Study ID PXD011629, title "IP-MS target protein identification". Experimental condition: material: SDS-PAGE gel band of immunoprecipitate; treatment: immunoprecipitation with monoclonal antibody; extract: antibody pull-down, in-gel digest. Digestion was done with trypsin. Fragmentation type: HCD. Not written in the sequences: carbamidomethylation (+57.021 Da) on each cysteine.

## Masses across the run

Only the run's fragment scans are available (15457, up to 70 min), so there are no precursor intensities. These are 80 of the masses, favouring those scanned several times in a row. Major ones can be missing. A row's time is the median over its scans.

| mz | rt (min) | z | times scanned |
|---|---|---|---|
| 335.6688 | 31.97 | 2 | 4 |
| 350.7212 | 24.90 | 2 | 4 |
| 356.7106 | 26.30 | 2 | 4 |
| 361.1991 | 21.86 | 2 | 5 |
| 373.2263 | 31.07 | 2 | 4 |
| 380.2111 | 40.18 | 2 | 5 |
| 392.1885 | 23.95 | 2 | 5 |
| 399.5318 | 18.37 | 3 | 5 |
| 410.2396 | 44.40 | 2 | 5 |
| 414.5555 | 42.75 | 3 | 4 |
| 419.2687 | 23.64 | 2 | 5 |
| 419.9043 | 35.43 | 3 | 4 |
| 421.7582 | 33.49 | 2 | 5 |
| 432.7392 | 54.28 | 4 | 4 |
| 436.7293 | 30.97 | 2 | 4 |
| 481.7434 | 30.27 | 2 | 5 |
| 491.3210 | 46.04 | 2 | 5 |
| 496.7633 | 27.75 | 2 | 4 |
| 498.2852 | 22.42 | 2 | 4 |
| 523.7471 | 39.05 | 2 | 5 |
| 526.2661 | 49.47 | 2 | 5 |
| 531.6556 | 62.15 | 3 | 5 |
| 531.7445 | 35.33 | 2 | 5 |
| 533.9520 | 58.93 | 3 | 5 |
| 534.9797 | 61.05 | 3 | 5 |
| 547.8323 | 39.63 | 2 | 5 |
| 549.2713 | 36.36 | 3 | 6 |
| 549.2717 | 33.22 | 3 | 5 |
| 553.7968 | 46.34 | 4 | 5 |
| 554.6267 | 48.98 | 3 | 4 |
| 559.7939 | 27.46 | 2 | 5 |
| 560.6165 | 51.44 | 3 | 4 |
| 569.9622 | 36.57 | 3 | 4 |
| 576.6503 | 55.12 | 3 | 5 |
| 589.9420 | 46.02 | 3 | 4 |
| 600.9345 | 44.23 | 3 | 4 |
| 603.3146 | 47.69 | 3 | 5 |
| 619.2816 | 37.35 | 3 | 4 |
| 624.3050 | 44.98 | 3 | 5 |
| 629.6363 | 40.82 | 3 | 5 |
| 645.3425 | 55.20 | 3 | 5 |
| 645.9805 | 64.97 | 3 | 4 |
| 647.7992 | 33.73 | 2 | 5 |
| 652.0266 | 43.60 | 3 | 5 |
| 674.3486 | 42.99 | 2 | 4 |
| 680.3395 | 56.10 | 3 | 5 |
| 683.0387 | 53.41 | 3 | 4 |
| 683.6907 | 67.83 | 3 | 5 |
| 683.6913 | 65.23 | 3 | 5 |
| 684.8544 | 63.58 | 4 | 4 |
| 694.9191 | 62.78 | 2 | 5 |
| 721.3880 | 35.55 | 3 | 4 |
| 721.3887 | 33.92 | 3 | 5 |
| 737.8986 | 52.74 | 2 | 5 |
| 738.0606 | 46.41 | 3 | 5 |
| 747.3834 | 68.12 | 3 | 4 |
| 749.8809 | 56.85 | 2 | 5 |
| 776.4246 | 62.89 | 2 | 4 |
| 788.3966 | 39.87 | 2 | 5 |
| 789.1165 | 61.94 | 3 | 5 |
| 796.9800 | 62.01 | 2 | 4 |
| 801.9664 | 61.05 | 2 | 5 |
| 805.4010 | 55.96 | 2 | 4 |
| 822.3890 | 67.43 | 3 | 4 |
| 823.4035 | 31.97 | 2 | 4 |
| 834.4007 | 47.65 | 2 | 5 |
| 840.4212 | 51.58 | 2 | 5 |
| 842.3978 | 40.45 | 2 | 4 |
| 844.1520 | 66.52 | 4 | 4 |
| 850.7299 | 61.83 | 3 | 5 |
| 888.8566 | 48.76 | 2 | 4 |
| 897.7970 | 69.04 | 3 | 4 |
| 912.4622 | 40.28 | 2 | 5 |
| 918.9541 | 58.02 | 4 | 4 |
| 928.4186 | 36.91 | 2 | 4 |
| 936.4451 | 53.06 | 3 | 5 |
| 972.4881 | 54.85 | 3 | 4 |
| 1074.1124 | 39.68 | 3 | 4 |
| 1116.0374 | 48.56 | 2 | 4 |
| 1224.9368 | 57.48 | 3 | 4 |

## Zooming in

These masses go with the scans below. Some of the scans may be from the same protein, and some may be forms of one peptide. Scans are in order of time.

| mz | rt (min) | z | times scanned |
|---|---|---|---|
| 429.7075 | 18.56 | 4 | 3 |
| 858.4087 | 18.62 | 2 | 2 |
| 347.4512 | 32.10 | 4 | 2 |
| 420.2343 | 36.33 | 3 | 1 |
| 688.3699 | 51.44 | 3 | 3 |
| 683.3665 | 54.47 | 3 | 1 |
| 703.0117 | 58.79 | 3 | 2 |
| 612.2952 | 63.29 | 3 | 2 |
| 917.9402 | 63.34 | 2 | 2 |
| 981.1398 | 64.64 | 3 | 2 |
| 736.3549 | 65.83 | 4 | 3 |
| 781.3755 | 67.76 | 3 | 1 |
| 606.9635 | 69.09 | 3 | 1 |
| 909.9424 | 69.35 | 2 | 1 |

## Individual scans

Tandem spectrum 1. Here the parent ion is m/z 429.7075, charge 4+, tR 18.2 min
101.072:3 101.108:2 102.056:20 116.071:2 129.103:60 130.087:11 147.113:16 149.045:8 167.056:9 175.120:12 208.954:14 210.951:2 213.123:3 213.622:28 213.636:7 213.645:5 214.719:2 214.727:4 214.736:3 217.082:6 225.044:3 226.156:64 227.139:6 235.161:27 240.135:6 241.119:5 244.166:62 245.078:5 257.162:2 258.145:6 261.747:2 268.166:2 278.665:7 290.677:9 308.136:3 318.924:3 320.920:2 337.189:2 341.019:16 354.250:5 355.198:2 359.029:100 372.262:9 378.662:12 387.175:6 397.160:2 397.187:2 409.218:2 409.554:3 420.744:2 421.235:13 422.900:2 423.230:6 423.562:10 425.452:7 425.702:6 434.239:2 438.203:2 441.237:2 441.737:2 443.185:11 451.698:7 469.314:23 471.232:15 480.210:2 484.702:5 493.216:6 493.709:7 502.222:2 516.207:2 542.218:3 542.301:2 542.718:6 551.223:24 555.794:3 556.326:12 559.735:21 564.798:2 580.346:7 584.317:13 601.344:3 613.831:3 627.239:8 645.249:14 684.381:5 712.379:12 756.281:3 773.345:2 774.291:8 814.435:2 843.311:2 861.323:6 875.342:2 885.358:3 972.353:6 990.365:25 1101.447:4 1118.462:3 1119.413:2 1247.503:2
ID: KEERDDETDEPKPK, 0.99
From: Cell division cycle and apoptosis regulator protein 1 (CCAR1, Q8IX12, Homo sapiens)
Peak assignments:
226.156,y2-H2O
244.166,y2
129.103,y1-H2O
235.161,y4++
551.223,b9-NH3++
469.314,y4
559.735,b9++
102.056,Imm-E
147.113,y1
378.662,b6-NH3++
443.185,b7-NH3++
130.087,y1-NH3
290.677,y5-H2O++
372.262,y3
580.346,y5-H2O
451.698,b7++
493.709,b8-NH3++
425.452,precursor-NH3++++
493.216,b8-H2O++
227.139,y2-NH3
425.702,precursor-NH3++++ isotope
258.145,b2
387.175,b6++
240.135,b2-H2O
241.119,b2-NH3
354.250,y3-H2O
885.358,b7-NH3
1118.462,b9
814.435,y7
773.345,b6
516.207,internal-ERDD
1247.503,b10
101.108,a1
502.222,b8++
337.189,internal-EPK-H2O
355.198,internal-EPK

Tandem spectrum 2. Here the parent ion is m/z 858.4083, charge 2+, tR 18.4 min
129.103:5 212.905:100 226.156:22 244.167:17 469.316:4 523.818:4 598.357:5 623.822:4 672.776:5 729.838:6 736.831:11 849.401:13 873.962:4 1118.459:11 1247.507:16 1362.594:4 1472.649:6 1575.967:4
Same neutral mass as scan 1, in a different charge state and at about the same time. The peaks in common include scan 1's b9, b10, y2 and y4.
ID: KEERDDETDEPKPK, 0.90
From: Cell division cycle and apoptosis regulator protein 1 (CCAR1, Q8IX12, Homo sapiens)
Peak assignments:
226.156,y2-H2O
244.167,y2
1247.507,b10
849.401,precursor-H2O++
736.831,b12++
1118.459,b9
729.838,y12++
1472.649,b12
129.103,y1-H2O
598.357,y5
672.776,b11++
469.316,y4

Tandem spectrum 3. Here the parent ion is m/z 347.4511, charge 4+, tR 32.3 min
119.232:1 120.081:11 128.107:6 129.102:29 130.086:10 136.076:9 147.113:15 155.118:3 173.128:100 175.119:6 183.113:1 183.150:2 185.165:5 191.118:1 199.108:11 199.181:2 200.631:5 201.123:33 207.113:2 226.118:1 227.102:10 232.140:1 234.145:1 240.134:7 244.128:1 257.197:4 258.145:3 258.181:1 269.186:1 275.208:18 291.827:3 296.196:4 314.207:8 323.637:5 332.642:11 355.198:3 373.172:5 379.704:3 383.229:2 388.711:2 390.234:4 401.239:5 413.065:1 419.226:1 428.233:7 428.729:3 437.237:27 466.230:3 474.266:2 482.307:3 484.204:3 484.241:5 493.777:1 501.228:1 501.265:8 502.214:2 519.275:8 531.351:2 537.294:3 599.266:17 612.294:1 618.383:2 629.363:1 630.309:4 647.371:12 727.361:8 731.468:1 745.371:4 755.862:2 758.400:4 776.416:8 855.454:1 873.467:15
ID: SLLSLPEKEDKK, 0.99
From: Cell division cycle and apoptosis regulator protein 1 (CCAR1, Q8IX12, Homo sapiens)
Peak assignments:
173.128,a2
201.123,b2
129.102,y1-H2O
437.237,y7++
275.208,y2
599.266,internal-PEKED
873.467,y7
147.113,y1
647.371,y5
199.108,internal-PE-CO
227.102,internal-PE
130.086,y1-NH3
501.265,y4-H2O
776.416,y6
727.361,internal-PEKEDK
519.275,y4
314.207,b3
240.134,internal-EK-H2O
428.233,y7-H2O++
484.241,internal-PEKE
373.172,internal-KED
401.239,b4
296.196,b3-H2O
390.234,y3
758.400,y6-H2O
257.197,y2-H2O
291.827,y7+++
355.198,internal-PEK
537.294,y9++
379.704,y6-H2O++
258.145,internal-EK
388.711,y6++
502.214,internal-EKED
383.229,b4-H2O
183.113,b2-H2O
258.181,y2-NH3
493.777,y8++
244.128,internal-DK
629.363,y5-H2O
855.454,y7-H2O

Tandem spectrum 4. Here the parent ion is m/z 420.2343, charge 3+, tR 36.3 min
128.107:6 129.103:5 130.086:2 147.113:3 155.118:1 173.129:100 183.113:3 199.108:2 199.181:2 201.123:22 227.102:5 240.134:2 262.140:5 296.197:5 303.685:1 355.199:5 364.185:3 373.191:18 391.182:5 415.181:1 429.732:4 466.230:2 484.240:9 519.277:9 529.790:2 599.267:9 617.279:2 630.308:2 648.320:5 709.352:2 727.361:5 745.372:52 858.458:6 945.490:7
Relative to scan 3, this peptide measures about 128.09 Da lighter. Shared peaks include scan 3's b2 and y1. Shifted by that mass: that scan's y3 to 262.140 (y2 here), y4 to 391.182 (y3 here), y5 to 519.277 (y4 here), y6 to 648.320 (y5 here), y7 to 745.372 (y6 here).
ID: SLLSLPEKEDK, 0.99
From: Cell division cycle and apoptosis regulator protein 1 (CCAR1, Q8IX12, Homo sapiens)
Peak assignments:
173.129,a2
745.372,y6
201.123,b2
373.191,y6++
484.240,internal-PEKE
519.277,y4
599.267,internal-PEKED
945.490,y8
858.458,y7
355.199,internal-PEK
296.197,b3-H2O
648.320,y5
391.182,y3
262.140,y2
727.361,y6-H2O
129.103,y1-H2O
227.102,internal-PE
429.732,y7++
364.185,y6-H2O++
183.113,b2-H2O
147.113,y1
130.086,y1-NH3
199.108,internal-PE-CO
630.308,y5-H2O
529.790,y9++

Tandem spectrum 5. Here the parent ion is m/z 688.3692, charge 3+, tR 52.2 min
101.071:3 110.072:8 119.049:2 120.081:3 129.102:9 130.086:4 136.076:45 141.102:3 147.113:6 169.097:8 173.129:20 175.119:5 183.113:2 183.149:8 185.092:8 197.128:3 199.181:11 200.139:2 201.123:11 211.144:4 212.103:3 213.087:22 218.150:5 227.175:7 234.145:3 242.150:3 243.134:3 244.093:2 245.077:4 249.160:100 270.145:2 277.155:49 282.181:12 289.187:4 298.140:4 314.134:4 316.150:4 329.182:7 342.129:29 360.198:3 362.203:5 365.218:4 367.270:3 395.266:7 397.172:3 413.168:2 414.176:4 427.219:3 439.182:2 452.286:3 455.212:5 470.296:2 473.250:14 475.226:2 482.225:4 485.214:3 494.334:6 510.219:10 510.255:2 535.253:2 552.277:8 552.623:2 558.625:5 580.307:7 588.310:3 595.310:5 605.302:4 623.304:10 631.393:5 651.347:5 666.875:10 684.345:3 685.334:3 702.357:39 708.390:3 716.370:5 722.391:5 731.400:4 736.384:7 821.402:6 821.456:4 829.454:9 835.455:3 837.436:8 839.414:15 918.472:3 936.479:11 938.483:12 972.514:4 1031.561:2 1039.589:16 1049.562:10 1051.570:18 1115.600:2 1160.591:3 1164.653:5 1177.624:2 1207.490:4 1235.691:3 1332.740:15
ID: YILPDEPAIIVHPNW[Oxidation]AAK, 0.75
From: Cell division cycle and apoptosis regulator protein 1 (CCAR1, Q8IX12, Homo sapiens), if the peptide is right
Peak assignments:
249.160,a2
277.155,b2
136.076,Imm-Y
702.357,y6
342.129,internal-PDE
213.087,internal-PD
1051.570,y9
839.414,y7
1332.740,y12
473.250,y4-H2O
938.483,y8
282.181,internal-PAI
201.123,y2-NH3
199.181,internal-IL-CO
666.875,y12++
510.219,internal-PDEPA
623.304,internal-PDEPAI
129.102,y1-H2O
185.092,internal-PD-CO
837.436,y15++
169.097,internal-PA
110.072,Imm-H
183.149,internal-LP-CO
395.266,internal-PAII
227.175,internal-IL
147.113,y1
494.334,internal-PAIIV
1164.653,y10
558.625,y15+++
722.391,y13-H2O++
218.150,y2
631.393,internal-PAIIVH
455.212,internal-LPDE
605.302,y5
414.176,internal-PNW[Oxidation]
731.400,y13++
130.086,y1-NH3
211.144,internal-LP
298.140,internal-EPA
245.077,internal-DE
289.187,y3
485.214,internal-PNW[Oxidation]A
141.102,internal-PA-CO
212.103,internal-PN
685.334,y6-NH3
1235.691,y11
439.182,internal-PDEP
413.168,internal-DEPA
200.139,y2-H2O

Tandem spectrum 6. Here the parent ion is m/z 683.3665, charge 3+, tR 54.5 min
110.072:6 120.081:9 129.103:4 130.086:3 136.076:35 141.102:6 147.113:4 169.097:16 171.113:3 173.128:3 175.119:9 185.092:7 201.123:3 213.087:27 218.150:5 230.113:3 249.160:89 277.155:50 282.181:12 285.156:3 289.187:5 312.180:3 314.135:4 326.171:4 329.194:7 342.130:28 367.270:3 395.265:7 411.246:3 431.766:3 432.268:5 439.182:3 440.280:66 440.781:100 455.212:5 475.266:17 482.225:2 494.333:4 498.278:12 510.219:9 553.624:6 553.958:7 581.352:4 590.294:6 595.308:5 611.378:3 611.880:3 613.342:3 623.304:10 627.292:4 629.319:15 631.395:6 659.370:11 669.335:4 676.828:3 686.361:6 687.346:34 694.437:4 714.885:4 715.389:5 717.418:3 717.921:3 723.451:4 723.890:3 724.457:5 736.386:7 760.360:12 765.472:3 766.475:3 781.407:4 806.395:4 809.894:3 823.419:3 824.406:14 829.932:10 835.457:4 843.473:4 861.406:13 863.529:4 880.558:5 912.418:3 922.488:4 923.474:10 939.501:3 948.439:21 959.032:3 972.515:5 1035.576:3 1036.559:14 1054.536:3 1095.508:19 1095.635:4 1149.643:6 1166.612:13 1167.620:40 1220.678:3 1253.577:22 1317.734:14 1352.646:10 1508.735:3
ID: YILPDEPAIIVHPN[Deamidated]WAAK, 0.99
From: Cell division cycle and apoptosis regulator protein 1 (CCAR1, Q8IX12, Homo sapiens)
Peak assignments:
249.160,a2
277.155,b2
136.076,Imm-Y
687.346,y6
342.130,internal-PDE
475.266,y4
1317.734,y12
824.406,y7
1036.559,y9
282.181,internal-PAI
659.370,y12++
623.304,internal-PDEPAI
923.474,y8
829.932,y15++
510.219,internal-PDEPA
553.958,y15+++ isotope
395.265,internal-PAII
590.294,y5
110.072,Imm-H
631.395,internal-PAIIVH
553.624,y15+++
1149.643,y10
715.389,y13-H2O++ isotope
218.150,y2
455.212,internal-LPDE
289.187,y3
129.103,y1-H2O
147.113,y1
714.885,y13-H2O++
326.171,internal-LPD
494.333,internal-PAIIV
781.407,y14++
1220.678,y11
201.123,y2-NH3
723.890,y13++
130.086,y1-NH3
439.182,internal-PDEP

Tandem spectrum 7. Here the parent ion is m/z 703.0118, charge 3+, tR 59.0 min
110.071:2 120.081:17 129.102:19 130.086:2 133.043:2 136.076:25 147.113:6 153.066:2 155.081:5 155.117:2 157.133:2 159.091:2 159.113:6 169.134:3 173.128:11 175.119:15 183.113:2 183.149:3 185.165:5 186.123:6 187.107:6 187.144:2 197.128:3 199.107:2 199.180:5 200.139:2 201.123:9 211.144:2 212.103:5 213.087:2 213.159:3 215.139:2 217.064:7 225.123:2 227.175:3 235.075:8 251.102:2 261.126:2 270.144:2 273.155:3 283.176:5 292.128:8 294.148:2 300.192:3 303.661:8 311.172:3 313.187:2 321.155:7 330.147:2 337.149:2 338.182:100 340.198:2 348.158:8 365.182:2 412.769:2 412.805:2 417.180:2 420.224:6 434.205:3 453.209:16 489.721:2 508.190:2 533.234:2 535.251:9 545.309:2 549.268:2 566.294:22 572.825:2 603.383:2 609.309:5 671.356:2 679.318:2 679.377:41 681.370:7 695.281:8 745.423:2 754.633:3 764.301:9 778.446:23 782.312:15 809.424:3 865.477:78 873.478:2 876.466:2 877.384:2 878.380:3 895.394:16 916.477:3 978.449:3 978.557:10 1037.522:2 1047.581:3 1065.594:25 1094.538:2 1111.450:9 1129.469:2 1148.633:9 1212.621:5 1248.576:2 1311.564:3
ID: SGKFDCSIM[Oxidation]SLSVLLDYR, 0.99
From: Cell division cycle and apoptosis regulator protein 1 (CCAR1, Q8IX12, Homo sapiens)
Peak assignments:
338.182,y2
865.477,y7
679.377,y5
136.076,Imm-Y
1065.594,y9
778.446,y6
566.294,y4
120.081,Imm-F
895.394,b8
453.209,y3
175.119,y1
782.312,b7
173.128,internal-SI-CO
978.557,y8
201.123,internal-SI
764.301,b7-H2O
1148.633,y10-CH4SO
1111.450,b10-H2O
535.251,b5
695.281,b6
348.158,internal-SIM[Oxidation]
235.075,internal-M[Oxidation]S
217.064,internal-M[Oxidation]S-H2O
321.155,y2-NH3
187.107,internal-SV
159.113,internal-SV-CO
420.224,b4
186.123,internal-GK
1212.621,y10
185.165,internal-VL-CO
199.180,internal-LL-CO
300.192,internal-LSV
227.175,internal-LL
1047.581,y9-H2O
273.155,b3
213.159,internal-VL
1311.564,b12-H2O
183.113,internal-SI-H2O
1129.469,b10
330.147,internal-SIM[Oxidation]-H2O
133.043,Imm-C(cam)
877.384,b8-H2O
261.126,internal-IM[Oxidation]
549.268,y4-NH3
508.190,internal-CSIM[Oxidation]

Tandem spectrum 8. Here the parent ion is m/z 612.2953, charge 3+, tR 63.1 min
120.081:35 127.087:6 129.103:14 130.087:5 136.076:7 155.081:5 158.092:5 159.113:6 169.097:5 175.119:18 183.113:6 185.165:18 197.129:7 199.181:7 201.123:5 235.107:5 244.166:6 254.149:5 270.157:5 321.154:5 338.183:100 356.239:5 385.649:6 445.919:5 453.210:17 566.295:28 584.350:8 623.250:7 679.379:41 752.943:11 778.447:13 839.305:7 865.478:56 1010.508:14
Relative to scan 7, this peptide measures about 272.15 Da lighter. The peaks in common include that scan's y1, y2, y3, y4, y5, y6 and y7. Shifted by that mass: scan 7's b8 to 623.250 (b5 here).
ID: FDCSIM[Oxidation]SLSVLLDYR, 0.99
From: Cell division cycle and apoptosis regulator protein 1 (CCAR1, Q8IX12, Homo sapiens)
Peak assignments:
338.183,y2
865.478,y7
679.379,y5
120.081,Imm-F
566.295,y4
175.119,y1
453.210,y3
778.447,y6
839.305,b7-H2O
623.250,b5
136.076,Imm-Y
183.113,internal-SI-H2O
235.107,a2
201.123,internal-SI
158.092,y1-NH3
321.154,y2-NH3

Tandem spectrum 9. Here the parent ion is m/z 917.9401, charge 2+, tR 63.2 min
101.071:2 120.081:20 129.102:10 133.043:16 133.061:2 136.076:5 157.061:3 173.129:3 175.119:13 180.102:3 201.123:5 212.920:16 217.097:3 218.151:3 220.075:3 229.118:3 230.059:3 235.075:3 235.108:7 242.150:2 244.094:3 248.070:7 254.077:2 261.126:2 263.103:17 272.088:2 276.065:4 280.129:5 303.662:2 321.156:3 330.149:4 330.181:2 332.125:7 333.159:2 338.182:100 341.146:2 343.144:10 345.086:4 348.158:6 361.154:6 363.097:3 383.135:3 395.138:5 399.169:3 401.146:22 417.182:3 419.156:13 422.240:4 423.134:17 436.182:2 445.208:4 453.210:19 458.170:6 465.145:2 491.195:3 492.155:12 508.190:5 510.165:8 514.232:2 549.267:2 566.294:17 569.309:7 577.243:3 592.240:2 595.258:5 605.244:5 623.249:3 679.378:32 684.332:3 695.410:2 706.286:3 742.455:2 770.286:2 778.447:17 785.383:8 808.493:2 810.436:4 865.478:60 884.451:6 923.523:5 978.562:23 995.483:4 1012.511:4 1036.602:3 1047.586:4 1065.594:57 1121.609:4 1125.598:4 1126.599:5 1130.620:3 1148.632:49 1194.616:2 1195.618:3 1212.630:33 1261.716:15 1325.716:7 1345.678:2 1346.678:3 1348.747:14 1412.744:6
The same neutral mass as scan 8, in a different charge state and at about the same time. Shared peaks include that scan's b5, y1, y2, y3, y4, y5, y6 and y7.
ID: FDCSIM[Oxidation]SLSVLLDYR, 0.99
From: Cell division cycle and apoptosis regulator protein 1 (CCAR1, Q8IX12, Homo sapiens)
Peak assignments:
338.182,y2
865.478,y7
1065.594,y9
1148.632,y10-CH4SO
1212.630,y10
679.378,y5
978.562,y8
120.081,Imm-F
453.210,y3
778.447,y6
566.294,y4
423.134,b3
263.103,b2
133.043,Imm-C(cam)
1261.716,y11-CH4SO
1348.747,y12-CH4SO
175.119,y1
492.155,b4-H2O
343.144,internal-CSI-H2O
510.165,b4
235.108,a2
1325.716,y11
248.070,internal-CS
361.154,internal-CSI
348.158,internal-SIM[Oxidation]
1412.744,y12
605.244,b5-H2O
595.258,a5
395.138,a3
508.190,internal-CSIM[Oxidation]
201.123,internal-SI
136.076,Imm-Y
345.086,internal-DCS-H2O
330.149,internal-SIM[Oxidation]-H2O
1047.586,y9-H2O
276.065,internal-DC
230.059,internal-CS-H2O
321.156,y2-NH3
363.097,internal-DCS
706.286,b6-CH4SO
235.075,internal-M[Oxidation]S
173.129,internal-SI-CO
623.249,b5
1195.618,y10-H2O isotope
229.118,internal-LD
220.075,internal-CS-CO
1194.616,y10-H2O
261.126,internal-IM[Oxidation]
549.267,y4-NH3
436.182,y3-NH3
770.286,b6

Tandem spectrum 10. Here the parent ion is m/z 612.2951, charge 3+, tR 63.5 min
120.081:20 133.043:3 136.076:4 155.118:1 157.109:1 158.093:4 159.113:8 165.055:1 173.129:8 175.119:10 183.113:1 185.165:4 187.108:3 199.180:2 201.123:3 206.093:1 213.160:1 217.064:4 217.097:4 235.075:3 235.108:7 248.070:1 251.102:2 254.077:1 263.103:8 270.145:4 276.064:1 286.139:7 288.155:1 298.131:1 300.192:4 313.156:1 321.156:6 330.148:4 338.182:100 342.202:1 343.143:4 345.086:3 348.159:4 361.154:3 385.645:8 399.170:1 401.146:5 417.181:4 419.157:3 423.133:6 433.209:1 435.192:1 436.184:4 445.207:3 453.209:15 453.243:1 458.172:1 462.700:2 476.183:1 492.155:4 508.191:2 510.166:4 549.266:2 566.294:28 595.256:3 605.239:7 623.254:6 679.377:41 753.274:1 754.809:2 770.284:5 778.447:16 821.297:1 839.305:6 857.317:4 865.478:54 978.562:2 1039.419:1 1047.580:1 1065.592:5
Same precursor as scan 8 and at about the same time. Recurring here: scan 8's b5, y1, y2, y3, y4, y5, y6 and y7.
ID: FDCSIM[Oxidation]SLSVLLDYR, 0.99
From: Cell division cycle and apoptosis regulator protein 1 (CCAR1, Q8IX12, Homo sapiens)
Peak assignments:
338.182,y2
865.478,y7
679.377,y5
566.294,y4
120.081,Imm-F
778.447,y6
453.209,y3
175.119,y1
159.113,internal-SV-CO
263.103,b2
173.129,internal-SI-CO
605.239,b5-H2O
235.108,a2
839.305,b7-H2O
623.254,b5
423.133,b3
321.156,y2-NH3
1065.592,y9
770.284,b6
857.317,b7
492.155,b4-H2O
185.165,internal-VL-CO
270.145,internal-SLS-H2O
510.166,b4
300.192,internal-LSV
136.076,Imm-Y
330.148,internal-SIM[Oxidation]-H2O
348.159,internal-SIM[Oxidation]
217.064,internal-M[Oxidation]S-H2O
436.184,y3-NH3
158.093,y1-NH3
343.143,internal-CSI-H2O
235.075,internal-M[Oxidation]S
187.108,internal-SV
133.043,Imm-C(cam)
201.123,internal-SI
595.256,a5
361.154,internal-CSI
508.191,internal-CSIM[Oxidation]
978.562,y8
549.266,y4-NH3
183.113,internal-SI-H2O
1039.419,b9-H2O
157.109,y1-H2O
248.070,internal-CS
276.064,internal-DC
213.160,internal-VL
342.202,internal-LLD
435.192,internal-SIM[Oxidation]S
1047.580,y9-H2O
476.183,internal-DCSI
288.155,internal-SLS

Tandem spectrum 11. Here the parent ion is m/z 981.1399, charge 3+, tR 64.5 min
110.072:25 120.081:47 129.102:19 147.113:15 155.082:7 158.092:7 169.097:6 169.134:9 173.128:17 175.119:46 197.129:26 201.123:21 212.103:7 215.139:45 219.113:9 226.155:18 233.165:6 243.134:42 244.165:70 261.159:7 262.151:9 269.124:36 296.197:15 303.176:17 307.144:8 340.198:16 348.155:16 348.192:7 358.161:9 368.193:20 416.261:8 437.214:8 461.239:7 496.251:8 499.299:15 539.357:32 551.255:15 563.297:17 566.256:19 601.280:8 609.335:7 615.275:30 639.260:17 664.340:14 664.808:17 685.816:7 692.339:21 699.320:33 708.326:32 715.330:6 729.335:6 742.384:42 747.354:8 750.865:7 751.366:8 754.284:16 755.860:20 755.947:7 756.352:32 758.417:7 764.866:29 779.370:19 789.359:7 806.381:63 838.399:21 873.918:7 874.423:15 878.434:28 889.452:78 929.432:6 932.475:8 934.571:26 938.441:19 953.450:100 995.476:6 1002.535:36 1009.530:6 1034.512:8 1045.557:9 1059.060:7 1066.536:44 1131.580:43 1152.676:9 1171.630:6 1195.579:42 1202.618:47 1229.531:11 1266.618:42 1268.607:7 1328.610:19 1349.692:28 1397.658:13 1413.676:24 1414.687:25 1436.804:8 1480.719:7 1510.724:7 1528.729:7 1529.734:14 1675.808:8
ID: LEDNKEHSFEVSLFAELFNEM[Oxidation]LQR, 0.99
From: Cell division cycle and apoptosis regulator protein 1 (CCAR1, Q8IX12, Homo sapiens)
Peak assignments:
889.452,y7-CH4SO
806.381,y6
120.081,Imm-F
1202.618,y10-CH4SO
175.119,y1
215.139,a2
1066.536,y8
1131.580,y9-CH4SO
742.384,y6-CH4SO
1195.579,y9
1266.618,y10
243.134,b2
1002.535,y8-CH4SO
699.320,b12-H2O++
756.352,b13-NH3++
708.326,b12++
615.275,b10++
764.866,b13++
1349.692,y11-CH4SO
110.072,Imm-H
1414.687,y11 isotope
1413.676,y11
692.339,y5
838.399,b14++
201.123,internal-SL
755.860,b13-H2O++
938.441,b16++
1328.610,b11
563.297,y4
664.808,b11++
173.128,internal-SL-CO
303.176,y2
348.155,internal-FAE
499.299,y4-CH4SO
1229.531,b10
219.113,internal-FA
358.161,b3
1675.808,b14
416.261,y3
461.239,internal-LFAE
261.159,internal-LF
1528.729,b13
789.359,y6-NH3
348.192,internal-SLF
873.918,b15++
158.092,y1-NH3
1510.724,b13-H2O
729.335,b6
233.165,internal-LF-CO
929.432,b16-H2O++

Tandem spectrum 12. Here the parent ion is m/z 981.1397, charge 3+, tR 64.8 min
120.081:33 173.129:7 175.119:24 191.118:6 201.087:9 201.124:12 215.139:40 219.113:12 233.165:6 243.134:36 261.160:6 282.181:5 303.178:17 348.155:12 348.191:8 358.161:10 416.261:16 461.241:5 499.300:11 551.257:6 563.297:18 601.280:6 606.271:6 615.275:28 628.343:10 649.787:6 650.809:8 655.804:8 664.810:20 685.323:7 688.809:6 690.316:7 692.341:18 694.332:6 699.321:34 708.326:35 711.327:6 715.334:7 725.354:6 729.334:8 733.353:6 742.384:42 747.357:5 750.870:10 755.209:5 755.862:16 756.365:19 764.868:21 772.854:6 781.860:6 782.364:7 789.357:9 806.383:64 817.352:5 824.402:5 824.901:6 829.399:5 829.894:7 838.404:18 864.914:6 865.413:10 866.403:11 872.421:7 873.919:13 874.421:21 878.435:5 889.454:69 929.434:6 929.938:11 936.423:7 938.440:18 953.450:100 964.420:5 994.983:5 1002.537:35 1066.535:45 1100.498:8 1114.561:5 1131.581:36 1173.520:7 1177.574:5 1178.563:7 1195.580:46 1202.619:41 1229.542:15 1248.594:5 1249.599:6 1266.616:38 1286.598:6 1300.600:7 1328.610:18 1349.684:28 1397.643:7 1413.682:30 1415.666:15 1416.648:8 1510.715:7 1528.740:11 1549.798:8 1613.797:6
Same precursor as scan 11 and at about the same time. Recurring here: that scan's y3, y4, y5, y6, y8, y9, y10 and y11.
ID: LEDNKEHSFEVSLFAELFNEM[Oxidation]LQR, 0.99
From: Cell division cycle and apoptosis regulator protein 1 (CCAR1, Q8IX12, Homo sapiens)
Peak assignments:
889.454,y7-CH4SO
806.383,y6
1195.580,y9
1066.535,y8
742.384,y6-CH4SO
1202.619,y10-CH4SO
215.139,a2
1266.616,y10
1131.581,y9-CH4SO
243.134,b2
708.326,b12++
1002.537,y8-CH4SO
699.321,b12-H2O++
120.081,Imm-F
1413.682,y11
1349.684,y11-CH4SO
615.275,b10++
175.119,y1
874.421,b15++ isotope
764.868,b13++
664.810,b11++
756.365,b13-H2O++ isotope
938.440,b16++
1328.610,b11
563.297,y4
692.341,y5
838.404,b14++
303.178,y2
416.261,y3
755.862,b13-H2O++
1229.542,b10
873.919,b15++
348.155,internal-FAE
201.124,internal-SL
219.113,internal-FA
499.300,y4-CH4SO
929.938,b16-H2O++ isotope
866.403,b7
1528.740,b13
628.343,y5-CH4SO
865.413,b15-NH3++
358.161,b3
789.357,y6-NH3
201.087,internal-AE
348.191,internal-SLF
1100.498,b9
655.804,b11-H2O++
1549.798,y13-CH4SO
173.129,internal-SL-CO
1510.715,b13-H2O
1397.643,b12-H2O
829.894,b14-NH3++
191.118,internal-FA-CO
261.160,internal-LF
864.914,b15-H2O++
711.327,b6-H2O
929.434,b16-H2O++
1249.599,y10-NH3
606.271,b10-H2O++
1613.797,y13
233.165,internal-LF-CO
461.241,internal-LFAE
1177.574,y9-H2O
829.399,b14-H2O++
994.983,b17++
1248.594,y10-H2O

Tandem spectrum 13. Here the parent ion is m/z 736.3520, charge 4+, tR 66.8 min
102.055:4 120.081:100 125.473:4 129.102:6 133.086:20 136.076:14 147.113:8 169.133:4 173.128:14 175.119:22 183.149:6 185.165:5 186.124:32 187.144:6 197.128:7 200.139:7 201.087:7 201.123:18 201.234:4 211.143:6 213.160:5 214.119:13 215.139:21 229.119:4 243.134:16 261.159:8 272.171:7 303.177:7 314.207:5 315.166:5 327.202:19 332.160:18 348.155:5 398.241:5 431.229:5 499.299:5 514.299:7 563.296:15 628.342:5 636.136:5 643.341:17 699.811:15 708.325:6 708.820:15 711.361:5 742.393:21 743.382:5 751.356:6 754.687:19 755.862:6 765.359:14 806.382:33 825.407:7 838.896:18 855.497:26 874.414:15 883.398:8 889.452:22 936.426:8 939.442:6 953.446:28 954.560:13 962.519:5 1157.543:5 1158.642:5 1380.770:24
Compared with scan 11, the neutral mass is about 0.98 Da heavier. The peaks in common include that scan's b2, y1, y2, y4 and y6. Moved by the same mass, divided by the ion's charge: scan 11's b12++ to 708.820, b13++ to 765.359, b14++ to 838.896, b15++ to 874.414.
ID: LEDN[Deamidated]KEHSFEVSLFAELFNEM[Oxidation]LQR, 0.75
From: Cell division cycle and apoptosis regulator protein 1 (CCAR1, Q8IX12, Homo sapiens), if the peptide is right
Peak assignments:
120.081,Imm-F
806.382,y6
953.446,y7
889.452,y7-CH4SO
175.119,y1
215.139,a2
838.896,b14++
243.134,b2
563.296,y4
708.820,b12++
699.811,b12-H2O++
874.414,b15++
765.359,b13++
936.426,y7-NH3
303.177,y2
628.342,y5-CH4SO
348.155,internal-FAE
499.299,y4-CH4SO
102.055,Imm-E

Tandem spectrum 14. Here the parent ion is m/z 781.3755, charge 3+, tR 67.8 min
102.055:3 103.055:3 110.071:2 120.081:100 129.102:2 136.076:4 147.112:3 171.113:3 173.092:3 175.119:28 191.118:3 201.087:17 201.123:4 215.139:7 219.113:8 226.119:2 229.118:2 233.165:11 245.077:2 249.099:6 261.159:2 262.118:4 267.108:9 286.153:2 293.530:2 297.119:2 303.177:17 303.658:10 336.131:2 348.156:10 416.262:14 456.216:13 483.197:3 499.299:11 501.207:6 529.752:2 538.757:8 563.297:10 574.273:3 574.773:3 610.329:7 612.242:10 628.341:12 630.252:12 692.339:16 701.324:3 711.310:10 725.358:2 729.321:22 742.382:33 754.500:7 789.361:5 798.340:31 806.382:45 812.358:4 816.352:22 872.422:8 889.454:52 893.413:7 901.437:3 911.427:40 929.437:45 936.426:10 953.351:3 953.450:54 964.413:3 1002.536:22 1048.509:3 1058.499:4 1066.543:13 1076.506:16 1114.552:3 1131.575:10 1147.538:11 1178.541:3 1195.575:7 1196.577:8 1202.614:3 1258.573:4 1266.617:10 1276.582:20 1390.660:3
Against scan 12, the neutral mass is about 599.29 Da lighter. Shared peaks include that scan's y2, y3, y4, y5, y6, y8, y9 and y10. Moved by the same mass: that scan's b7 to 267.108 (b2 here), b9 to 501.207 (b4 here), b10 to 630.252 (b5 here), b11 to 729.321 (b6 here), b13 to 929.437 (b8 here).
ID: EHSFEVSLFAELFNEM[Oxidation]LQR, 0.99
From: Cell division cycle and apoptosis regulator protein 1 (CCAR1, Q8IX12, Homo sapiens)
Peak assignments:
120.081,Imm-F
953.450,y7
889.454,y7-CH4SO
806.382,y6
929.437,b8
911.427,b8-H2O
742.382,y6-CH4SO
798.340,b7-H2O
175.119,y1
729.321,b6
816.352,b7
1002.536,y8-CH4SO
1276.582,b11
201.087,internal-AE
303.177,y2
1076.506,b9
692.339,y5
416.262,y3
456.216,b8-H2O++
1066.543,y8
630.252,b5
628.341,y5-CH4SO
499.299,y4-CH4SO
1147.538,b10
233.165,internal-LF-CO
1131.575,y9-CH4SO
612.242,b5-H2O
348.156,internal-FAE
711.310,b6-H2O
563.297,y4
1266.617,y10
936.426,y7-NH3
267.108,b2
219.113,internal-FA
538.757,b9++
1196.577,y9 isotope
1195.575,y9
501.207,b4
249.099,b2-H2O
789.361,y6-NH3
201.123,internal-SL
1258.573,b11-H2O
1058.499,b9-H2O
262.118,internal-FN
1202.614,y10-CH4SO
901.437,a8
483.197,b4-H2O
574.773,b10++ isotope
574.273,b10++
701.324,a6
1048.509,a9
173.092,internal-AE-CO
1178.541,y9-NH3
102.055,a1
191.118,internal-FA-CO
336.131,b3-H2O
529.752,b9-H2O++
261.159,internal-LF
286.153,y2-NH3
229.118,internal-EV
110.071,Imm-H

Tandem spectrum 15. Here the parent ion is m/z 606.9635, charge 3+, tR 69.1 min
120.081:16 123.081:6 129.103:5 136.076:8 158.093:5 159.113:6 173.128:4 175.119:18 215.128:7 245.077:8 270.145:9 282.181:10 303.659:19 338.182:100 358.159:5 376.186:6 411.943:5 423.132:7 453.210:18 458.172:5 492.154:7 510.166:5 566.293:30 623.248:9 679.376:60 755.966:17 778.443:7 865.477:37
Relative to scan 10, the neutral mass is about 15.99 Da lighter. Shared peaks include scan 10's b5, y1, y2, y3, y4, y5, y6 and y7.
ID: FDCSIMSLSVLLDYR, 0.99
From: Cell division cycle and apoptosis regulator protein 1 (CCAR1, Q8IX12, Homo sapiens)
Peak assignments:
338.182,y2
679.376,y5
865.477,y7
566.293,y4
175.119,y1
453.210,y3
120.081,Imm-F
623.248,b5
136.076,Imm-Y
778.443,y6
423.132,b3
492.154,b4-H2O
158.093,y1-NH3
510.166,b4

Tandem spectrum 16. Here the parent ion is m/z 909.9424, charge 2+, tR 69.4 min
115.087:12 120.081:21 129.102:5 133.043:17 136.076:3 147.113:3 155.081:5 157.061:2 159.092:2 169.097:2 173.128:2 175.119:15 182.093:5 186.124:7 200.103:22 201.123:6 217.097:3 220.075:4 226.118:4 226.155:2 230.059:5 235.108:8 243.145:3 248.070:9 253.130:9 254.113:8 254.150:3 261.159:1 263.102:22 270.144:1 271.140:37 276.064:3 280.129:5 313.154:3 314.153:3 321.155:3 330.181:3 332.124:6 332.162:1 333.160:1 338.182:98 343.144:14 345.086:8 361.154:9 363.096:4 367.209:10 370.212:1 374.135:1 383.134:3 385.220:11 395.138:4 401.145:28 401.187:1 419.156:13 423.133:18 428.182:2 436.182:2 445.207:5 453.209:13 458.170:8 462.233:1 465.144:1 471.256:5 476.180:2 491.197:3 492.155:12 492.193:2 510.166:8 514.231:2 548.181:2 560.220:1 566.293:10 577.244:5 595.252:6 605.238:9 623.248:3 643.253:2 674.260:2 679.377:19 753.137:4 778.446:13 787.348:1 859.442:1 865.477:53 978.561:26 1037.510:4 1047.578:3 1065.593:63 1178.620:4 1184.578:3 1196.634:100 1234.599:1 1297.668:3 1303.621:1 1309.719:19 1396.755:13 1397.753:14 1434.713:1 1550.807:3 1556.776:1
The same neutral mass as scan 15, at another charge and at about the same time. Recurring here: scan 15's b5, y1, y2, y3, y4, y5, y6 and y7.
ID: FDCSIMSLSVLLDYR, 0.99
From: Cell division cycle and apoptosis regulator protein 1 (CCAR1, Q8IX12, Homo sapiens)
Peak assignments:
1196.634,y10
338.182,y2
1065.593,y9
865.477,y7
978.561,y8
263.102,b2
120.081,Imm-F
679.377,y5
1309.719,y11
423.133,b3
133.043,Imm-C(cam)
175.119,y1
343.144,internal-CSI-H2O
1397.753,y12 isotope
453.209,y3
778.446,y6
1396.755,y12
492.155,b4-H2O
566.293,y4
248.070,internal-CS
361.154,internal-CSI
605.238,b5-H2O
235.108,a2
345.086,internal-DCS-H2O
510.166,b4
201.123,internal-SI
595.252,a5
230.059,internal-CS-H2O
1178.620,y10-H2O
363.096,internal-DCS
395.138,a3
220.075,internal-CS-CO
623.248,b5
136.076,Imm-Y
321.155,y2-NH3
1047.578,y9-H2O
276.064,internal-DC
314.153,internal-SIM-H2O
492.193,internal-CSIM
173.128,internal-SI-CO
436.182,y3-NH3
476.180,internal-DCSI
332.162,internal-SIM
1556.776,y13

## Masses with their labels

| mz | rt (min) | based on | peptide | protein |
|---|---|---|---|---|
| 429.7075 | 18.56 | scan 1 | KEERDDETDEPKPK | CCAR1 |
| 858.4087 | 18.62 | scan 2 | KEERDDETDEPKPK | CCAR1 |
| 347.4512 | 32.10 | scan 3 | SLLSLPEKEDKK | CCAR1 |
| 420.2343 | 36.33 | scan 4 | SLLSLPEKEDK | CCAR1 |
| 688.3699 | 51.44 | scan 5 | YILPDEPAIIVHPNW[Oxidation]AAK (uncertain) | CCAR1, if the peptide is right |
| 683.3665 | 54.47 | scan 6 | YILPDEPAIIVHPN[Deamidated]WAAK | CCAR1 |
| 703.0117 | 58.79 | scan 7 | SGKFDCSIM[Oxidation]SLSVLLDYR | CCAR1 |
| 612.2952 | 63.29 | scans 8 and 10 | FDCSIM[Oxidation]SLSVLLDYR | CCAR1 |
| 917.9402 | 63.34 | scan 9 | FDCSIM[Oxidation]SLSVLLDYR | CCAR1 |
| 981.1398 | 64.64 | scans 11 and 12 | LEDNKEHSFEVSLFAELFNEM[Oxidation]LQR | CCAR1 |
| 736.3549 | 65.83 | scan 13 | LEDN[Deamidated]KEHSFEVSLFAELFNEM[Oxidation]LQR (uncertain) | CCAR1, if the peptide is right |
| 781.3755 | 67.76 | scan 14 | EHSFEVSLFAELFNEM[Oxidation]LQR | CCAR1 |
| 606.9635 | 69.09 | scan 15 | FDCSIMSLSVLLDYR | CCAR1 |
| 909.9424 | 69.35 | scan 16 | FDCSIMSLSVLLDYR | CCAR1 |

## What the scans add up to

- Scans 1, 2, 3, 4, 6, 7, 8, 9, 10, 11, 12, 14, 15 and 16: 8 peptides of Cell division cycle and apoptosis regulator protein 1 (CCAR1, Q8IX12, Homo sapiens). These scans cover residues 721-780, 789-800 and 815-828 of its 1150 residues. Scans 5 and 13 may belong here too.